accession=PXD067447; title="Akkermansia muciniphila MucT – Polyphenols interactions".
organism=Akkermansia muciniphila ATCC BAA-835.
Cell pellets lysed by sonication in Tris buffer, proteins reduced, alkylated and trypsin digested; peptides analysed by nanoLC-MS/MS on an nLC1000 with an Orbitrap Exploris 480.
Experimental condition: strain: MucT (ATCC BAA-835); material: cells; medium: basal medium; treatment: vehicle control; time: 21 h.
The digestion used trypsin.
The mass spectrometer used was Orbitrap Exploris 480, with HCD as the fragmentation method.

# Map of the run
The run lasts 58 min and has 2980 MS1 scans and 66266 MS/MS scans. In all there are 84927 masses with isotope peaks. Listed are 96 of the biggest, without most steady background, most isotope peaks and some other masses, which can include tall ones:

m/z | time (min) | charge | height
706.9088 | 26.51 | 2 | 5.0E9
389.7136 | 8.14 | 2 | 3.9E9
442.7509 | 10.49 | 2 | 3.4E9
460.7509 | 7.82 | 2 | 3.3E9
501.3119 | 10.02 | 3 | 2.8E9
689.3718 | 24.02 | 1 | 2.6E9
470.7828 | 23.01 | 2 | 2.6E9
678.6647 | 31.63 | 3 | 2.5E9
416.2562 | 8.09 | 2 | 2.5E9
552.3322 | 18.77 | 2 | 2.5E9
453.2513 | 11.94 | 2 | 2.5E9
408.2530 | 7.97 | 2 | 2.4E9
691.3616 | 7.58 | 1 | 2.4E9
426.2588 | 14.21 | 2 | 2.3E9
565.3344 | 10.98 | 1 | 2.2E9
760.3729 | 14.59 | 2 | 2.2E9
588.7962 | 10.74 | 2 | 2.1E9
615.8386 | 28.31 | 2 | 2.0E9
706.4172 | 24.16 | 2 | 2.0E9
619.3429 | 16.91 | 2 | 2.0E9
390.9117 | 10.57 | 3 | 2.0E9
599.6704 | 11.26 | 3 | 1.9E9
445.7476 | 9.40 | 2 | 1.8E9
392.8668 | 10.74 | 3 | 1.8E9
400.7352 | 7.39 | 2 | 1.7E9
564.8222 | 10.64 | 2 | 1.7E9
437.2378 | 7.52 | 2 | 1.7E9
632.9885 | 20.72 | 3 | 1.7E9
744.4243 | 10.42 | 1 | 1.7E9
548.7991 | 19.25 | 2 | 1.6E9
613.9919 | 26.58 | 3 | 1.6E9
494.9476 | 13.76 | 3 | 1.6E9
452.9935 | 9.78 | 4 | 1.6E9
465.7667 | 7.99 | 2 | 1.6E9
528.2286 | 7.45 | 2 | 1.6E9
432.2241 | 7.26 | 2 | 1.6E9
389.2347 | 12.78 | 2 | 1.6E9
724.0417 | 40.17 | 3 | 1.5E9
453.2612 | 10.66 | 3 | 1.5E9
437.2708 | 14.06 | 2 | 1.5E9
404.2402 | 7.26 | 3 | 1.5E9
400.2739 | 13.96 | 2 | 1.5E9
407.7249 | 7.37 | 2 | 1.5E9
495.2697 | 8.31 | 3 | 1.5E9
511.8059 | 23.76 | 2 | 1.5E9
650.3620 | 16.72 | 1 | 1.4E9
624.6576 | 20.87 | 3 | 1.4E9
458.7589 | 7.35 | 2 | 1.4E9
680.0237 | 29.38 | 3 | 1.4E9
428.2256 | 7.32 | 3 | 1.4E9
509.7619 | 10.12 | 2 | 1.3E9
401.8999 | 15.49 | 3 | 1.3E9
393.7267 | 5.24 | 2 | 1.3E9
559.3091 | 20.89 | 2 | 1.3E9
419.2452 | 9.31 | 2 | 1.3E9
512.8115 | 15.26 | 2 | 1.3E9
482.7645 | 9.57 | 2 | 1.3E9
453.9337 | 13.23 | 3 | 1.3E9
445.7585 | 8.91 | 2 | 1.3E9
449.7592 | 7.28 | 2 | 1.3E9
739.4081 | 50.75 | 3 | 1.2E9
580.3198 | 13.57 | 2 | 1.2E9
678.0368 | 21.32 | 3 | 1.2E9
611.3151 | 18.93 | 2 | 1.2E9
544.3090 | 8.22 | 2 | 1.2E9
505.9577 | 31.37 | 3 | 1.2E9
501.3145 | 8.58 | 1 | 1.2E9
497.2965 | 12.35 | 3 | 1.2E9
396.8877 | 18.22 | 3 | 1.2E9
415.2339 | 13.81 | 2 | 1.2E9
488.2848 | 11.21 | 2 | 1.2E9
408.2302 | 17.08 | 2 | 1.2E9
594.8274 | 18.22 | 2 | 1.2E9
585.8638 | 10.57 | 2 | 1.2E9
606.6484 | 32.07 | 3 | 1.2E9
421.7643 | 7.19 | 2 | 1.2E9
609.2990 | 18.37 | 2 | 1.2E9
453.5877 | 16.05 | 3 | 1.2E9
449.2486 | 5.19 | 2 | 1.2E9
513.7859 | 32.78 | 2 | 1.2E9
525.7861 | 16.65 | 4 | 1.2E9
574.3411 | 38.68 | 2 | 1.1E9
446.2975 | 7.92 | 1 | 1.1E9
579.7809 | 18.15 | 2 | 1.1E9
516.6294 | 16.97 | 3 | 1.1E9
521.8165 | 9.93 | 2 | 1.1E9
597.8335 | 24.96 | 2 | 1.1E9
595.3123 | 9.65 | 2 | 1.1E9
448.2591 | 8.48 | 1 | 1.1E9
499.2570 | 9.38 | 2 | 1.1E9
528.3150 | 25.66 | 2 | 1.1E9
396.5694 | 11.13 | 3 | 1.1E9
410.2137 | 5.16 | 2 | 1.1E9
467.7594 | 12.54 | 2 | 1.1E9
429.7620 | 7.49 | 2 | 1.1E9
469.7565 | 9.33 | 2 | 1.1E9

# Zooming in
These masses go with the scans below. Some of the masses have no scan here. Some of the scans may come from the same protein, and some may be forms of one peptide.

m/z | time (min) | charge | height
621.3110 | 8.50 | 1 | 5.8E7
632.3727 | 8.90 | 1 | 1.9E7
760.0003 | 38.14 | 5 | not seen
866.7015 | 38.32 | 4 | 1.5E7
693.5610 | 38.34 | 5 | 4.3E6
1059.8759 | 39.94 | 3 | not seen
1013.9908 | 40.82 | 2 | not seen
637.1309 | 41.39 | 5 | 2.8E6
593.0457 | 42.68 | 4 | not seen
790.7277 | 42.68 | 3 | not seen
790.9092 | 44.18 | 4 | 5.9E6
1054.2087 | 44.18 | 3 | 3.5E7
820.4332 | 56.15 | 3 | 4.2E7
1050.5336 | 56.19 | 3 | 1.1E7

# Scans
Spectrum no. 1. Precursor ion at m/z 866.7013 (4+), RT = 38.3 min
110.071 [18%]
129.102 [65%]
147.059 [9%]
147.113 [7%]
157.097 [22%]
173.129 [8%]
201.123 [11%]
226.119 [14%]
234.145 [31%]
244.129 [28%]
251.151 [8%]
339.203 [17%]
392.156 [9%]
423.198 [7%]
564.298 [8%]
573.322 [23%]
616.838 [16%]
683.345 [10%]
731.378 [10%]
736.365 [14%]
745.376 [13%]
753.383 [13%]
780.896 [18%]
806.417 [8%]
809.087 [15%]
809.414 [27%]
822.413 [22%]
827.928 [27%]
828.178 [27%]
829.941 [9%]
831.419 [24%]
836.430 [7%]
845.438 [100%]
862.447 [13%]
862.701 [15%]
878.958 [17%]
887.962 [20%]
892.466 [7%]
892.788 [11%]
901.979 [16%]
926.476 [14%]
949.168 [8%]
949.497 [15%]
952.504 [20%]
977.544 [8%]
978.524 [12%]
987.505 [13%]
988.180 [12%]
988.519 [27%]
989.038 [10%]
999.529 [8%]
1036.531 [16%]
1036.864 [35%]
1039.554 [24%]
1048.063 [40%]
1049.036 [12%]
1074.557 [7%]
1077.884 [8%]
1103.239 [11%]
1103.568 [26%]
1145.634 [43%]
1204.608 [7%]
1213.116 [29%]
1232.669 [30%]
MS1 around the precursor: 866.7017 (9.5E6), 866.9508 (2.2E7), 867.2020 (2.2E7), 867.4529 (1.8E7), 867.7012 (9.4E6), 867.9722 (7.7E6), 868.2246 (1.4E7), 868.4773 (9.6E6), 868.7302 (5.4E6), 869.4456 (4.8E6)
Peaks accounted for:
y1+: 147.11
y2+: 234.15
y8+: 977.54
y10+: 1145.63
y10++: 573.32
y11+: 1232.67
y11++: 616.84
y15++: 845.44
y16++: 901.98
y17++: 952.50
y22++: 1213.12
y22+++: 809.09
y24+++: 892.47
y26+++: 949.17
y27+++: 987.51
y28+++: 1036.53
y30+++: 1103.24
b2+: 157.10
b3+: 244.13
b9+: 926.48
b10+: 1039.55
b14++: 745.38
b15++: 780.90
b16++: 831.42
b17++: 887.96
y15-H2O++: 836.43
y22-NH3++: 1204.61
b3-H2O+: 226.12
b4-H2O+: 339.20
b14-H2O++: 736.37
b16-H2O++: 822.41
b17-H2O++: 878.96
a2+: 129.10
parent-NH3++++: 862.45
internal SL-CO: 173.13
internal SL: 201.12
internal LH: 251.15
internal DGLH: 423.20
immonium H: 110.07
parent-NH3++++ isotope: 862.70
y26+++ isotope: 949.50
y28+++ isotope: 1036.86
y30+++ isotope: 1103.57
Match: GVSLFDGLHIPESHATLPSC[+71.0371]VSPATIRIMESK - 0.70
Source protein: Enolase C-terminal domain-containing protein (Amuc_1816, B2UN23), if the peptide is right

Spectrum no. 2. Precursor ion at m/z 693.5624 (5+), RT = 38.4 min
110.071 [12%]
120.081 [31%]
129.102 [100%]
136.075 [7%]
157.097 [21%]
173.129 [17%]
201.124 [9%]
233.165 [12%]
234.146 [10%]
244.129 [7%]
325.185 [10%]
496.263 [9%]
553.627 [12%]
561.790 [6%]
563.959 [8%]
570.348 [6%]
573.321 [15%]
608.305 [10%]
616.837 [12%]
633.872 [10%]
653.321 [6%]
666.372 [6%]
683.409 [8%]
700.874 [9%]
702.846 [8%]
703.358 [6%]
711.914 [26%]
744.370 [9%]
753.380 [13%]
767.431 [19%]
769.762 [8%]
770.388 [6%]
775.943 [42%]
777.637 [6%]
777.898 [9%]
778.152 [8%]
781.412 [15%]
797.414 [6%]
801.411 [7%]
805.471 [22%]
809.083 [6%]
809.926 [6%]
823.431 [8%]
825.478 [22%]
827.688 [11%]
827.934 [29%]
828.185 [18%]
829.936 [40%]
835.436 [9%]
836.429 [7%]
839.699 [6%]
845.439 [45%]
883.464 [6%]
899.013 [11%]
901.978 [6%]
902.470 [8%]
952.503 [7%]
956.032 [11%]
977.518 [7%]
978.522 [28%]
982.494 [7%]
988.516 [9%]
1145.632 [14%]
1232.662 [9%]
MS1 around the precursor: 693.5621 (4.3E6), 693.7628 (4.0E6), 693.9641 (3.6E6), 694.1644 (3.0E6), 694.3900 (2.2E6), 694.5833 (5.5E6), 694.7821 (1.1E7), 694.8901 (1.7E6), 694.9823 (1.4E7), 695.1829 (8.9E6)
Peaks accounted for:
y2+: 234.15
y10+: 1145.63
y10++: 573.32
y11+: 1232.66
y11++: 616.84
y12++: 666.37
y15++: 845.44
y15+++: 563.96
y16++: 901.98
y17++: 952.50
y22+++: 809.08
b2+: 157.10
b3+: 244.13
y15-H2O++: 836.43
a2+: 129.10
immonium H: 110.07
immonium F: 120.08
Match: GVSLFDGLHIPESHATLPSC[+71.0371]VSPATIRIMESK - 0.40
Source protein: Enolase C-terminal domain-containing protein (Amuc_1816, B2UN23), if the peptide is right

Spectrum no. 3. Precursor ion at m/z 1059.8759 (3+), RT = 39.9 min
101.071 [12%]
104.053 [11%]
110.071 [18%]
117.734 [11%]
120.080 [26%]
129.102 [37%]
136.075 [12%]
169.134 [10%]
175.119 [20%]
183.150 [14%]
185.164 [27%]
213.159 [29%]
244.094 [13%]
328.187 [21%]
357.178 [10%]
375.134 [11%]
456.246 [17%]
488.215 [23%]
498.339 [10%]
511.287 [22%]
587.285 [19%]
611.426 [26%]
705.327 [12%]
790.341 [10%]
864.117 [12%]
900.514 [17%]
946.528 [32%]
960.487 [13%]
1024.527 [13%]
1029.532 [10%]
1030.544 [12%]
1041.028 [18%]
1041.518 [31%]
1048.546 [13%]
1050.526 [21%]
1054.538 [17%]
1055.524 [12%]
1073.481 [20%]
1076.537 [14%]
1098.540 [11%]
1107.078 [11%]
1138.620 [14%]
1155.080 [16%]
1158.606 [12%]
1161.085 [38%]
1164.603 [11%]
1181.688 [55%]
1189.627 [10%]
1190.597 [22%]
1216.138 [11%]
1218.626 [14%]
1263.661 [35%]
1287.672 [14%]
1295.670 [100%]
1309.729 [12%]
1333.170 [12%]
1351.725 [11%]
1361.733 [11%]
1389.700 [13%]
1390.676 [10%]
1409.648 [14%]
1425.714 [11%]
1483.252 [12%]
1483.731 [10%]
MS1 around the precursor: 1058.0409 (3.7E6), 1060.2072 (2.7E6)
Peaks accounted for:
y1+: 175.12
y4+: 498.34
y5+: 611.43
y8+: 900.51
y11+: 1181.69
y12+: 1309.73
y19++: 1041.03
y20++: 1098.54
y21++: 1155.08
y22++: 1190.60
y24++: 1295.67
y26++: 1389.70
b2+: 213.16
b3+: 328.19
b5+: 456.25
b6+: 587.29
y24-CH4SO++: 1263.66
a2+: 185.16
internal DAG: 244.09
internal DAGM: 375.13
immonium Q: 101.07
immonium M: 104.05
immonium H: 110.07
Match: LVDAGMPLALDM[+15.9949]GSDVEHQPAISSDLPIIR selected as M+1 - 0.90 or LVDAGMPLALDMGSDVEH[+15.9949]QPAISSDLPIIR selected as M+1 - 0.10
Too few site-determining ions to place the modification firmly.
Source protein: Enolase C-terminal domain-containing protein (Amuc_1816, B2UN23)

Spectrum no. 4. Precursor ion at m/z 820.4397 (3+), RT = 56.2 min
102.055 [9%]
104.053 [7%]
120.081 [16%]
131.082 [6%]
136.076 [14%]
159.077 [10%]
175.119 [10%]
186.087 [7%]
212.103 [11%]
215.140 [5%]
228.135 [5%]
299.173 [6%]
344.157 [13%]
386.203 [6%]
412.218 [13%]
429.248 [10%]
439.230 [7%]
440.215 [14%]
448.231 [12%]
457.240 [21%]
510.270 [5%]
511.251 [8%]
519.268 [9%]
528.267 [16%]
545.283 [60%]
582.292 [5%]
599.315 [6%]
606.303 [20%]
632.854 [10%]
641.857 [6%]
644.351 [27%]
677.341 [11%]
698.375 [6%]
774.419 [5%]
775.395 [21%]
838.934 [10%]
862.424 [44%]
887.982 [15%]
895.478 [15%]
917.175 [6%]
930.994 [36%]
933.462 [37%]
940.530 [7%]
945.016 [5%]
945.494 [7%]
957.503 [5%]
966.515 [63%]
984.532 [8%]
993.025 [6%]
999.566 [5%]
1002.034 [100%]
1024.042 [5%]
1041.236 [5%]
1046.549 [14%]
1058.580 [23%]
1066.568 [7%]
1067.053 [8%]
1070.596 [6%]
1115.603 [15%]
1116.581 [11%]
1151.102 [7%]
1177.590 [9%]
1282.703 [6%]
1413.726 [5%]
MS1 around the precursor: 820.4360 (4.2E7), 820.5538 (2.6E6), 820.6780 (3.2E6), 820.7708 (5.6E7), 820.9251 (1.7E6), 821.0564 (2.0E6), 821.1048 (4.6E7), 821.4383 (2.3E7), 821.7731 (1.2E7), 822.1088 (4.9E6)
Peaks accounted for:
y1+: 175.12
y3+: 448.23
y4+: 545.28
y5+: 644.35
y6+: 775.40
y7+: 862.42
y8+: 933.46
y9+: 1046.55
y10+: 1177.59
y13++: 774.42
y14++: 838.93
y15++: 895.48
y16++: 930.99
y17++: 966.52
y18++: 1002.03
y19++: 1058.58
y20++: 1115.60
y21++: 1151.10
b2+: 159.08
b4+: 344.16
b5+: 457.24
b7+: 599.32
b13+: 1282.70
b13++: 641.86
y17-H2O++: 957.50
y18-H2O++: 993.03
b3-H2O+: 212.10
b5-H2O+: 439.23
b5-NH3+: 440.22
b6-H2O+: 510.27
b6-NH3+: 511.25
b7-NH3+: 582.29
b13-H2O++: 632.85
b14-H2O++: 698.38
a2+: 131.08
a5+: 429.25
internal AN: 186.09
internal LT: 215.14
internal NL: 228.14
internal ANL: 299.17
internal SANL: 386.20
immonium E: 102.06
immonium M: 104.05
Match: ASANLAAALERLTMLASMVPSWR - 0.99
Source protein: Enolase C-terminal domain-containing protein (Amuc_1816, B2UN23)

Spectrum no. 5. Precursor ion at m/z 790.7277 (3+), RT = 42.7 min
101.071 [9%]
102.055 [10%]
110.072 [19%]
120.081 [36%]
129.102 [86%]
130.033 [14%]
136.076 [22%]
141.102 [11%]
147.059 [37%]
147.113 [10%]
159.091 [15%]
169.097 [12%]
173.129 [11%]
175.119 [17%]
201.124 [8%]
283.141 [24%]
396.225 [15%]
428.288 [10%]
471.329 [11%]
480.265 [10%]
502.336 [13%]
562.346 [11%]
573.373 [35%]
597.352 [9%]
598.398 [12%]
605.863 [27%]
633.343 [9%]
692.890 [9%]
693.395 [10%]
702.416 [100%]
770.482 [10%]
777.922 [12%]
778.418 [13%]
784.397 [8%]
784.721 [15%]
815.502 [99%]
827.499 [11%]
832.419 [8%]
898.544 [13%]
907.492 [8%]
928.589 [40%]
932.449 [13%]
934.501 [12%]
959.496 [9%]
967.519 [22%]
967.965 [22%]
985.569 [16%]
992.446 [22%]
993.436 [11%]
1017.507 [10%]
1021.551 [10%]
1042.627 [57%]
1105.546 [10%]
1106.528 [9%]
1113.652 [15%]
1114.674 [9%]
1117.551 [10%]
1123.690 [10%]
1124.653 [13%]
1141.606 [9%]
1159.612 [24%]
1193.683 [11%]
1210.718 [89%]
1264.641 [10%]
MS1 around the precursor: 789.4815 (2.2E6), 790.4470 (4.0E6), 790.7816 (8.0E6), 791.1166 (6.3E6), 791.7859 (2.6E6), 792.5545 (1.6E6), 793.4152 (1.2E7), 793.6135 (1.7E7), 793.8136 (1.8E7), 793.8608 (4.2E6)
Peaks accounted for:
y1+: 147.11
y3+: 480.27
y7+: 907.49
y8+: 1021.55
y10+: 1264.64
b6+: 832.42
b8+: 992.45
b9+: 1105.55
y1-H2O+: 129.10
a3+: 428.29
parent-H2O+++: 784.40
parent-NH3+++: 784.72
immonium E: 102.06
immonium F: 120.08
immonium W: 159.09
Match: WRLDFNGCLNENDALKFWK selected as M+1 - 0.80
Source protein: Enolase C-terminal domain-containing protein (Amuc_1816, B2UN23), if the peptide is right

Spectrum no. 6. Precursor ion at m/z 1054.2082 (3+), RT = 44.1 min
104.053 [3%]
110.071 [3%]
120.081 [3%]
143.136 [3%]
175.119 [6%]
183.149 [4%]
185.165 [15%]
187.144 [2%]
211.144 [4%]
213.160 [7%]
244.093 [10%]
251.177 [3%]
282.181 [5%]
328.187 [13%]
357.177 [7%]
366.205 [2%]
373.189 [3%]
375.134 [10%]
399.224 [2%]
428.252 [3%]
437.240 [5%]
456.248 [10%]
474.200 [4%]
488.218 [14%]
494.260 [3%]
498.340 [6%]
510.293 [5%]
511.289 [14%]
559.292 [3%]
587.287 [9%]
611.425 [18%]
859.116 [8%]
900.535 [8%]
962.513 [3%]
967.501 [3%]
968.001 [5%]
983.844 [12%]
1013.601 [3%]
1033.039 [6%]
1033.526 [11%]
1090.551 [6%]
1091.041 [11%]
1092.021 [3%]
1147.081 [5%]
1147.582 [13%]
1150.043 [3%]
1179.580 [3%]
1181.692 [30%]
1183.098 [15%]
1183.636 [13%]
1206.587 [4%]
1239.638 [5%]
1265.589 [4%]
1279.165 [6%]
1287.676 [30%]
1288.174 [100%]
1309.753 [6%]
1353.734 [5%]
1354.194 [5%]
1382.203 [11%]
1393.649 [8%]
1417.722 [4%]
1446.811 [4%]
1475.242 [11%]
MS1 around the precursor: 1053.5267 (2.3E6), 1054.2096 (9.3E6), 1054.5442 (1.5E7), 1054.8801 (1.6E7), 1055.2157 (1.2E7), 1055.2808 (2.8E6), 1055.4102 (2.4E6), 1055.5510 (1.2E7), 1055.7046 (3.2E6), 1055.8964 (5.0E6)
Peaks accounted for:
y1+: 175.12
y4+: 498.34
y5+: 611.43
y9+: 1013.60
y11+: 1181.69
y12+: 1309.75
y13+: 1446.81
y18++: 967.50
y21++: 1147.08
y24++: 1287.68
b2+: 213.16
b3+: 328.19
b4+: 399.22
b5+: 456.25
b6+: 587.29
y24-NH3++: 1279.17
a2+: 185.17
a5+: 428.25
a6+: 559.29
internal DAG: 244.09
internal PLA: 282.18
internal DAGM: 375.13
internal PLALD: 510.29
immonium M: 104.05
immonium H: 110.07
y18++ isotope: 968.00
y21++ isotope: 1147.58
Match: LVDAGMPLALDMGSDVEHQPAISSDLPIIR - 0.99
Source protein: Enolase C-terminal domain-containing protein (Amuc_1816, B2UN23)

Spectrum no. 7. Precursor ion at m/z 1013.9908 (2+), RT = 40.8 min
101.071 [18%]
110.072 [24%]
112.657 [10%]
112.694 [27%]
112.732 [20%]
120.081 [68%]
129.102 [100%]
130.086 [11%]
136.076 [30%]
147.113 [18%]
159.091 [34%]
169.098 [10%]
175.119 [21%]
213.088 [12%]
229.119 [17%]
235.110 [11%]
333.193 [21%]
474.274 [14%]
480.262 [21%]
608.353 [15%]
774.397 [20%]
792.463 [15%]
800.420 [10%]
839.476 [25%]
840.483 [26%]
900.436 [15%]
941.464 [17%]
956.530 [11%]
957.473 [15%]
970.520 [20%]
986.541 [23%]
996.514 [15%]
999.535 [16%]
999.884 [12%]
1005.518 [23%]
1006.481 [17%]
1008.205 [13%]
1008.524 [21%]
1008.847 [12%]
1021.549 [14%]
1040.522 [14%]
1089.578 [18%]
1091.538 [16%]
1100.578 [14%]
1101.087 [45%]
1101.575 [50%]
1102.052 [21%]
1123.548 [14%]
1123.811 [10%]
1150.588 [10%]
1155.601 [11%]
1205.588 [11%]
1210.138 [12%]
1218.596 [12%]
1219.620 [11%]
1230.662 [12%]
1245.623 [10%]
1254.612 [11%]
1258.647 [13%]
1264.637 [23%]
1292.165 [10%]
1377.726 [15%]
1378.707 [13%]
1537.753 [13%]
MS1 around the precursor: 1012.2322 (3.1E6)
Peaks accounted for:
y1+: 147.11
y2+: 333.19
y3+: 480.26
y4+: 608.35
y8+: 1021.55
y9+: 1150.59
y10+: 1264.64
y11+: 1377.73
y13+: 1537.75
b2+: 229.12
y1-H2O+: 129.10
y1-NH3+: 130.09
immonium F: 120.08
immonium W: 159.09
Match: LDFNGCLNENDALKFWK - 0.99
Source protein: Enolase C-terminal domain-containing protein (Amuc_1816, B2UN23)

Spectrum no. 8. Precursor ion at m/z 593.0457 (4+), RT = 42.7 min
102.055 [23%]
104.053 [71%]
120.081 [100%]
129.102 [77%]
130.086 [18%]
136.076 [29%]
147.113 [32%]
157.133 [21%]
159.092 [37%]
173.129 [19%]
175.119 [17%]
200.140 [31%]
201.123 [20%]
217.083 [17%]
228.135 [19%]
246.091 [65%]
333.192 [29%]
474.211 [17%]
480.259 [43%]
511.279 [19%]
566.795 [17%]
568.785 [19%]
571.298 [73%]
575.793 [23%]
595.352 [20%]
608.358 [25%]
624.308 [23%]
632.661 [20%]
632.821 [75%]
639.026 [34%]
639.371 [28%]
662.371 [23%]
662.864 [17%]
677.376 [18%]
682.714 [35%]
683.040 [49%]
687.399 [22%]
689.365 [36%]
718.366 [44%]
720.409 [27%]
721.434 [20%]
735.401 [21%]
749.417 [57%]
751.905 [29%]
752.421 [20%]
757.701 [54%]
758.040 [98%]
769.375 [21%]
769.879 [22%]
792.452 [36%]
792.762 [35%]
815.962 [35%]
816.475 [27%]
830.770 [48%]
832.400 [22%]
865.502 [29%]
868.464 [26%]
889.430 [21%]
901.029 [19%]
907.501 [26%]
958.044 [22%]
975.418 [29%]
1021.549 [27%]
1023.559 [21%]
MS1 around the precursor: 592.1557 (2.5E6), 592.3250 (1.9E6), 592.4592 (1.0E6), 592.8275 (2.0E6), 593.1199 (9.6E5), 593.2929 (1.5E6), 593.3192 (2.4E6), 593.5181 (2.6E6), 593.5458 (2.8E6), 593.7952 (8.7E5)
Compared with scan 7, the neutral mass is about 342.19 Da heavier. Shared peaks include scan 7's y1+, y2+, y3+, y4+ and y8+. Shifted by that mass: scan 7's b2+ to 571.30 (b4+ here).
Peaks accounted for:
y1+: 147.11
y2+: 333.19
y3+: 480.26
y4+: 608.36
y5+: 721.43
y7+: 907.50
y8+: 1021.55
y8++: 511.28
y9++: 575.79
y10++: 632.82
y11++: 689.37
y13++: 769.38
b4+: 571.30
b5+: 718.37
b6+: 832.40
b7+: 889.43
y1-H2O+: 129.10
y1-NH3+: 130.09
y9-H2O++: 566.80
y10-NH3++: 624.31
b8-NH3+: 975.42
immonium E: 102.06
immonium F: 120.08
immonium W: 159.09
y13++ isotope: 769.88
Match: WRLDFNGCLNENDALKFWK - 0.99
Source protein: Enolase C-terminal domain-containing protein (Amuc_1816, B2UN23)

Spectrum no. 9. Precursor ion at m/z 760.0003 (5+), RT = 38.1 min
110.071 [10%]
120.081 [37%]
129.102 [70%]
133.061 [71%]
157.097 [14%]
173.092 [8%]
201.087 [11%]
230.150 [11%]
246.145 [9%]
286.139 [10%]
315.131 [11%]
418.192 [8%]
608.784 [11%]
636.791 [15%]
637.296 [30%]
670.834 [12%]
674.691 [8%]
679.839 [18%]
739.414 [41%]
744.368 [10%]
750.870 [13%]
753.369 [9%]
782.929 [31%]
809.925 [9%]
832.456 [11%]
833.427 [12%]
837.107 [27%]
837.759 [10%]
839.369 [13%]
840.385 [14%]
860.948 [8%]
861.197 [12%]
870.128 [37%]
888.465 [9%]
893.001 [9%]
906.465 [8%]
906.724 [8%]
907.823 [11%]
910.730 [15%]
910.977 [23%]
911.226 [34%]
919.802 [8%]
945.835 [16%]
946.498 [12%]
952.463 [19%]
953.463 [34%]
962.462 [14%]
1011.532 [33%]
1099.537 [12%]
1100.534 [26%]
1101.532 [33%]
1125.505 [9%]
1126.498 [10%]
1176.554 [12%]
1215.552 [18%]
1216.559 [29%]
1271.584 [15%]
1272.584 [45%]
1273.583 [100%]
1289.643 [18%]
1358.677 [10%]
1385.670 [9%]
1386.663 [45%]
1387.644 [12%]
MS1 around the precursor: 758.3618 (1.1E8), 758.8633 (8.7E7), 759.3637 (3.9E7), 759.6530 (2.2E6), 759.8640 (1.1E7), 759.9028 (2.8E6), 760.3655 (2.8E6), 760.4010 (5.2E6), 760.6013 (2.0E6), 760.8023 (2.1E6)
Peaks accounted for:
y13++: 739.41
y14++: 782.93
y15++: 832.46
y18++: 1011.53
y18+++: 674.69
y25+++: 919.80
b2+: 157.10
y16-NH3++: 910.98
a2+: 129.10
internal DGL: 286.14
immonium H: 110.07
immonium F: 120.08
Match: GVSLFDGLHIPESHATLPSC[+71.0371]VSPATIRIMESKGFK - 0.35
Source protein: Enolase C-terminal domain-containing protein (Amuc_1816, B2UN23), if the peptide is right

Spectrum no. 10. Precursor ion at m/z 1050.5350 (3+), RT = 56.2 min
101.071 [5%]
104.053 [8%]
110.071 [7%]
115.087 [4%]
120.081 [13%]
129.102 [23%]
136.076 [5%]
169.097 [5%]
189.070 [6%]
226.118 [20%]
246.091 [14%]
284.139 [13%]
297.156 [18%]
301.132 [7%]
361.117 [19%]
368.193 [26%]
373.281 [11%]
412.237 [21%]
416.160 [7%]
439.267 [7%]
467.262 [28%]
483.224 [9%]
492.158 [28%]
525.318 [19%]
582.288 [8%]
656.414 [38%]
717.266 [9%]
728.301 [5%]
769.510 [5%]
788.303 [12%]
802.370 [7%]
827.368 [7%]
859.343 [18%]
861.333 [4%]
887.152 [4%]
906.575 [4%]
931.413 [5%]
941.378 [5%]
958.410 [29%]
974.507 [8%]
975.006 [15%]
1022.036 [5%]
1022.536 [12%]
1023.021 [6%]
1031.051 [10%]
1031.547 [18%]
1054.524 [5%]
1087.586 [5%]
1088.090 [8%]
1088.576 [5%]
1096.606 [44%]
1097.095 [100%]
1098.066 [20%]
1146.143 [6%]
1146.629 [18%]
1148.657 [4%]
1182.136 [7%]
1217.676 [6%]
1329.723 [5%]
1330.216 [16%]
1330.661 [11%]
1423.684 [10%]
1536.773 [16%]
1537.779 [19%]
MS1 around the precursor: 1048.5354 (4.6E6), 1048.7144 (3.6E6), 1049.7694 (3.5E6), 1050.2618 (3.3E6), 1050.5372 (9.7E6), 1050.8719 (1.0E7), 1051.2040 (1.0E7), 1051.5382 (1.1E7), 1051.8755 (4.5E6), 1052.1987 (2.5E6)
Peaks accounted for:
y3+: 373.28
y5+: 656.41
y20++: 1096.61
y25++: 1329.72
b2+: 189.07
b3+: 246.09
b5+: 492.16
b7+: 717.27
b8+: 788.30
b9+: 859.34
b10+: 958.41
y20-H2O++: 1087.59
y20-NH3++: 1088.09
b10-NH3+: 941.38
internal PQA: 297.16
internal GGMD: 361.12
internal PQAA: 368.19
internal PWK: 412.24
internal PQAAV: 467.26
internal IPWK: 525.32
immonium Q: 101.07
immonium M: 104.05
immonium H: 110.07
immonium F: 120.08
Match: MGGMDPQAAVPGGTGLGFDELLEHIPWKIL - 0.90
Source protein: Enolase C-terminal domain-containing protein (Amuc_1816, B2UN23)

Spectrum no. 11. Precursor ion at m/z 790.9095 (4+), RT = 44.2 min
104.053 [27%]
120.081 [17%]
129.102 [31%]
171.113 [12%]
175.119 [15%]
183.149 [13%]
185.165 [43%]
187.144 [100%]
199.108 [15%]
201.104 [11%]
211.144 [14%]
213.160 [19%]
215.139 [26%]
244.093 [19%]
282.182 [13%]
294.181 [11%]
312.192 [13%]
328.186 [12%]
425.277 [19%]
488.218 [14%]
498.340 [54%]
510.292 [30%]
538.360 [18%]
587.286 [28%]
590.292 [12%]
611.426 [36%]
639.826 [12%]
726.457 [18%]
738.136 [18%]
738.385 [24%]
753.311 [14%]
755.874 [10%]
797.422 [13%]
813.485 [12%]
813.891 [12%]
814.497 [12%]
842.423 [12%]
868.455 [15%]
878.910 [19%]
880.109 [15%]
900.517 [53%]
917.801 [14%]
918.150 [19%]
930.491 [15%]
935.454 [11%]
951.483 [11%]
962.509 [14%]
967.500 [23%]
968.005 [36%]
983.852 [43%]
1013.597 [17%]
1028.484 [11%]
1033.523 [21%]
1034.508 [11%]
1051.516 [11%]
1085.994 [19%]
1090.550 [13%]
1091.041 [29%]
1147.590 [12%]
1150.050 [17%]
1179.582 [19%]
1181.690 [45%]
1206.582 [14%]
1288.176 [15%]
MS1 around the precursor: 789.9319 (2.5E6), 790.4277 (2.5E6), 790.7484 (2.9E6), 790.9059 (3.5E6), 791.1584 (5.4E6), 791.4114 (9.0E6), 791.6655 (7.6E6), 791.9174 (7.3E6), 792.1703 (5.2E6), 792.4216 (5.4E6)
The same neutral mass as scan 6, at another charge and at about the same time. The peaks in common include that scan's b3+, b6+, y1+, y4+, y5+, y9+, y11+ and y18++.
Peaks accounted for:
y1+: 175.12
y4+: 498.34
y5+: 611.43
y6+: 726.46
y7+: 813.49
y8+: 900.52
y9+: 1013.60
y11+: 1181.69
y18++: 967.50
b2+: 213.16
b3+: 328.19
b6+: 587.29
b8+: 797.42
b9+: 868.46
a2+: 185.17
internal DAG: 244.09
internal PLA: 282.18
internal PLALD: 510.29
immonium M: 104.05
y18++ isotope: 968.01
Match: LVDAGMPLALDMGSDVEHQPAISSDLPIIR - 0.99
Source protein: Enolase C-terminal domain-containing protein (Amuc_1816, B2UN23)

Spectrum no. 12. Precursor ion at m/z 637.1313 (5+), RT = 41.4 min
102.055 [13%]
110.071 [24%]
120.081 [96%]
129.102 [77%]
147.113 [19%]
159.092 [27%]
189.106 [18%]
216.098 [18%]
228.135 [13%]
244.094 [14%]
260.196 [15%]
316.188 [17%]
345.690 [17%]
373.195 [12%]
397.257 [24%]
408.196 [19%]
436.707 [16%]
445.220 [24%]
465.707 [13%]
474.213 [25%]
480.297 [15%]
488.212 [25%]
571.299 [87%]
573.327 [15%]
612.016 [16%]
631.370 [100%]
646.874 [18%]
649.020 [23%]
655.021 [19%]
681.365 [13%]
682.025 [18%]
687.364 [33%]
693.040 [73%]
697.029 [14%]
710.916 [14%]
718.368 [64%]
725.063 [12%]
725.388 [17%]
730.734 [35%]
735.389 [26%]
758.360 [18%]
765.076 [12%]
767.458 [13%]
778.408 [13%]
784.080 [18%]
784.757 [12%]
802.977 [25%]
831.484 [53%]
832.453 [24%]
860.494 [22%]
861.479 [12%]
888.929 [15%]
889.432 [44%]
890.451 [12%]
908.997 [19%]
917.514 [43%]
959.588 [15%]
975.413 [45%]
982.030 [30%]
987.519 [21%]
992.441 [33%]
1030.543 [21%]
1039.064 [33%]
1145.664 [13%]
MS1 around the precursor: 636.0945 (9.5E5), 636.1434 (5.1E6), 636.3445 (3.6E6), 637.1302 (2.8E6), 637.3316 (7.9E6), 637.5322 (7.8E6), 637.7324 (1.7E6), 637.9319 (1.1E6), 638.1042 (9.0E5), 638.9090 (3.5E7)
Compared with scan 8, this peptide measures about 812.47 Da heavier. The peaks in common include that scan's b4+, b5+, b7+ and y1+. Shifted by that mass, divided by the ion's charge: scan 8's y2+ to 1145.66 (y9+ here), y8++ to 917.51 (y15++ here), y9++ to 982.03 (y16++ here), y10++ to 1039.06 (y17++ here).
Peaks accounted for:
y1+: 147.11
y2+: 260.20
y3+: 397.26
y5+: 631.37
y5++: 316.19
y7+: 831.48
y8+: 959.59
y8++: 480.30
y9+: 1145.66
y9++: 573.33
y10++: 646.87
y11++: 710.92
y12++: 767.46
y13++: 802.98
y14++: 860.49
y15++: 917.51
y15+++: 612.02
y16++: 982.03
y16+++: 655.02
y17++: 1039.06
y17+++: 693.04
y18+++: 730.73
y19+++: 765.08
y20+++: 784.08
b4+: 571.30
b5+: 718.37
b7+: 889.43
b7++: 445.22
b8+: 992.44
y1-H2O+: 129.10
y15-NH3++: 909.00
y17-NH3++: 1030.54
b6-NH3++: 408.20
b7-NH3++: 436.71
b8-NH3+: 975.41
b8-NH3++: 488.21
internal NE-CO: 216.10
internal LN: 228.14
internal NE: 244.09
immonium E: 102.06
immonium H: 110.07
immonium F: 120.08
immonium W: 159.09
Match: WRLDFNGCLNENDALKFWKSLPHHLK - 0.99
Source protein: Enolase C-terminal domain-containing protein (Amuc_1816, B2UN23)

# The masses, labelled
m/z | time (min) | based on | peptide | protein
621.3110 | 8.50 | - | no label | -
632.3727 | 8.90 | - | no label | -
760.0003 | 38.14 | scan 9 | GVSLFDGLHIPESHATLPSC[+71.0371]VSPATIRIMESKGFK (only a guess) | Enolase C-terminal domain-containing protein (B2UN23), if the peptide is right
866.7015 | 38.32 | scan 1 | GVSLFDGLHIPESHATLPSC[+71.0371]VSPATIRIMESK (uncertain) | Enolase C-terminal domain-containing protein (B2UN23), if the peptide is right
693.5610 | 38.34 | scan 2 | GVSLFDGLHIPESHATLPSC[+71.0371]VSPATIRIMESK (only a guess) | Enolase C-terminal domain-containing protein (B2UN23), if the peptide is right
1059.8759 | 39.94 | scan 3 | LVDAGMPLALDM[+15.9949]GSDVEHQPAISSDLPIIR selected as M+1 (site uncertain) | Enolase C-terminal domain-containing protein (B2UN23)
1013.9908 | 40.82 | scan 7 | LDFNGCLNENDALKFWK | Enolase C-terminal domain-containing protein (B2UN23)
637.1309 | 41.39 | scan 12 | WRLDFNGCLNENDALKFWKSLPHHLK | Enolase C-terminal domain-containing protein (B2UN23)
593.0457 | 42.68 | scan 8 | WRLDFNGCLNENDALKFWK | Enolase C-terminal domain-containing protein (B2UN23)
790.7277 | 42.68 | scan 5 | WRLDFNGCLNENDALKFWK selected as M+1 (uncertain) | Enolase C-terminal domain-containing protein (B2UN23), if the peptide is right
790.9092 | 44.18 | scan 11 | LVDAGMPLALDMGSDVEHQPAISSDLPIIR | Enolase C-terminal domain-containing protein (B2UN23)
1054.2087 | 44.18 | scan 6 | LVDAGMPLALDMGSDVEHQPAISSDLPIIR | Enolase C-terminal domain-containing protein (B2UN23)
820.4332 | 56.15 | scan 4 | ASANLAAALERLTMLASMVPSWR | Enolase C-terminal domain-containing protein (B2UN23)
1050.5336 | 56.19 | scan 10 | MGGMDPQAAVPGGTGLGFDELLEHIPWKIL | Enolase C-terminal domain-containing protein (B2UN23)

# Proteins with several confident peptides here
- Scans 3, 4, 6, 7, 8, 10, 11 and 12: 6 peptides of Enolase C-terminal domain-containing protein (Amuc_1816, B2UN23). These scans cover residues 122-170, 190-219 and 287-316 of its 316 residues. Scans 1, 2, 5 and 9 may belong here too.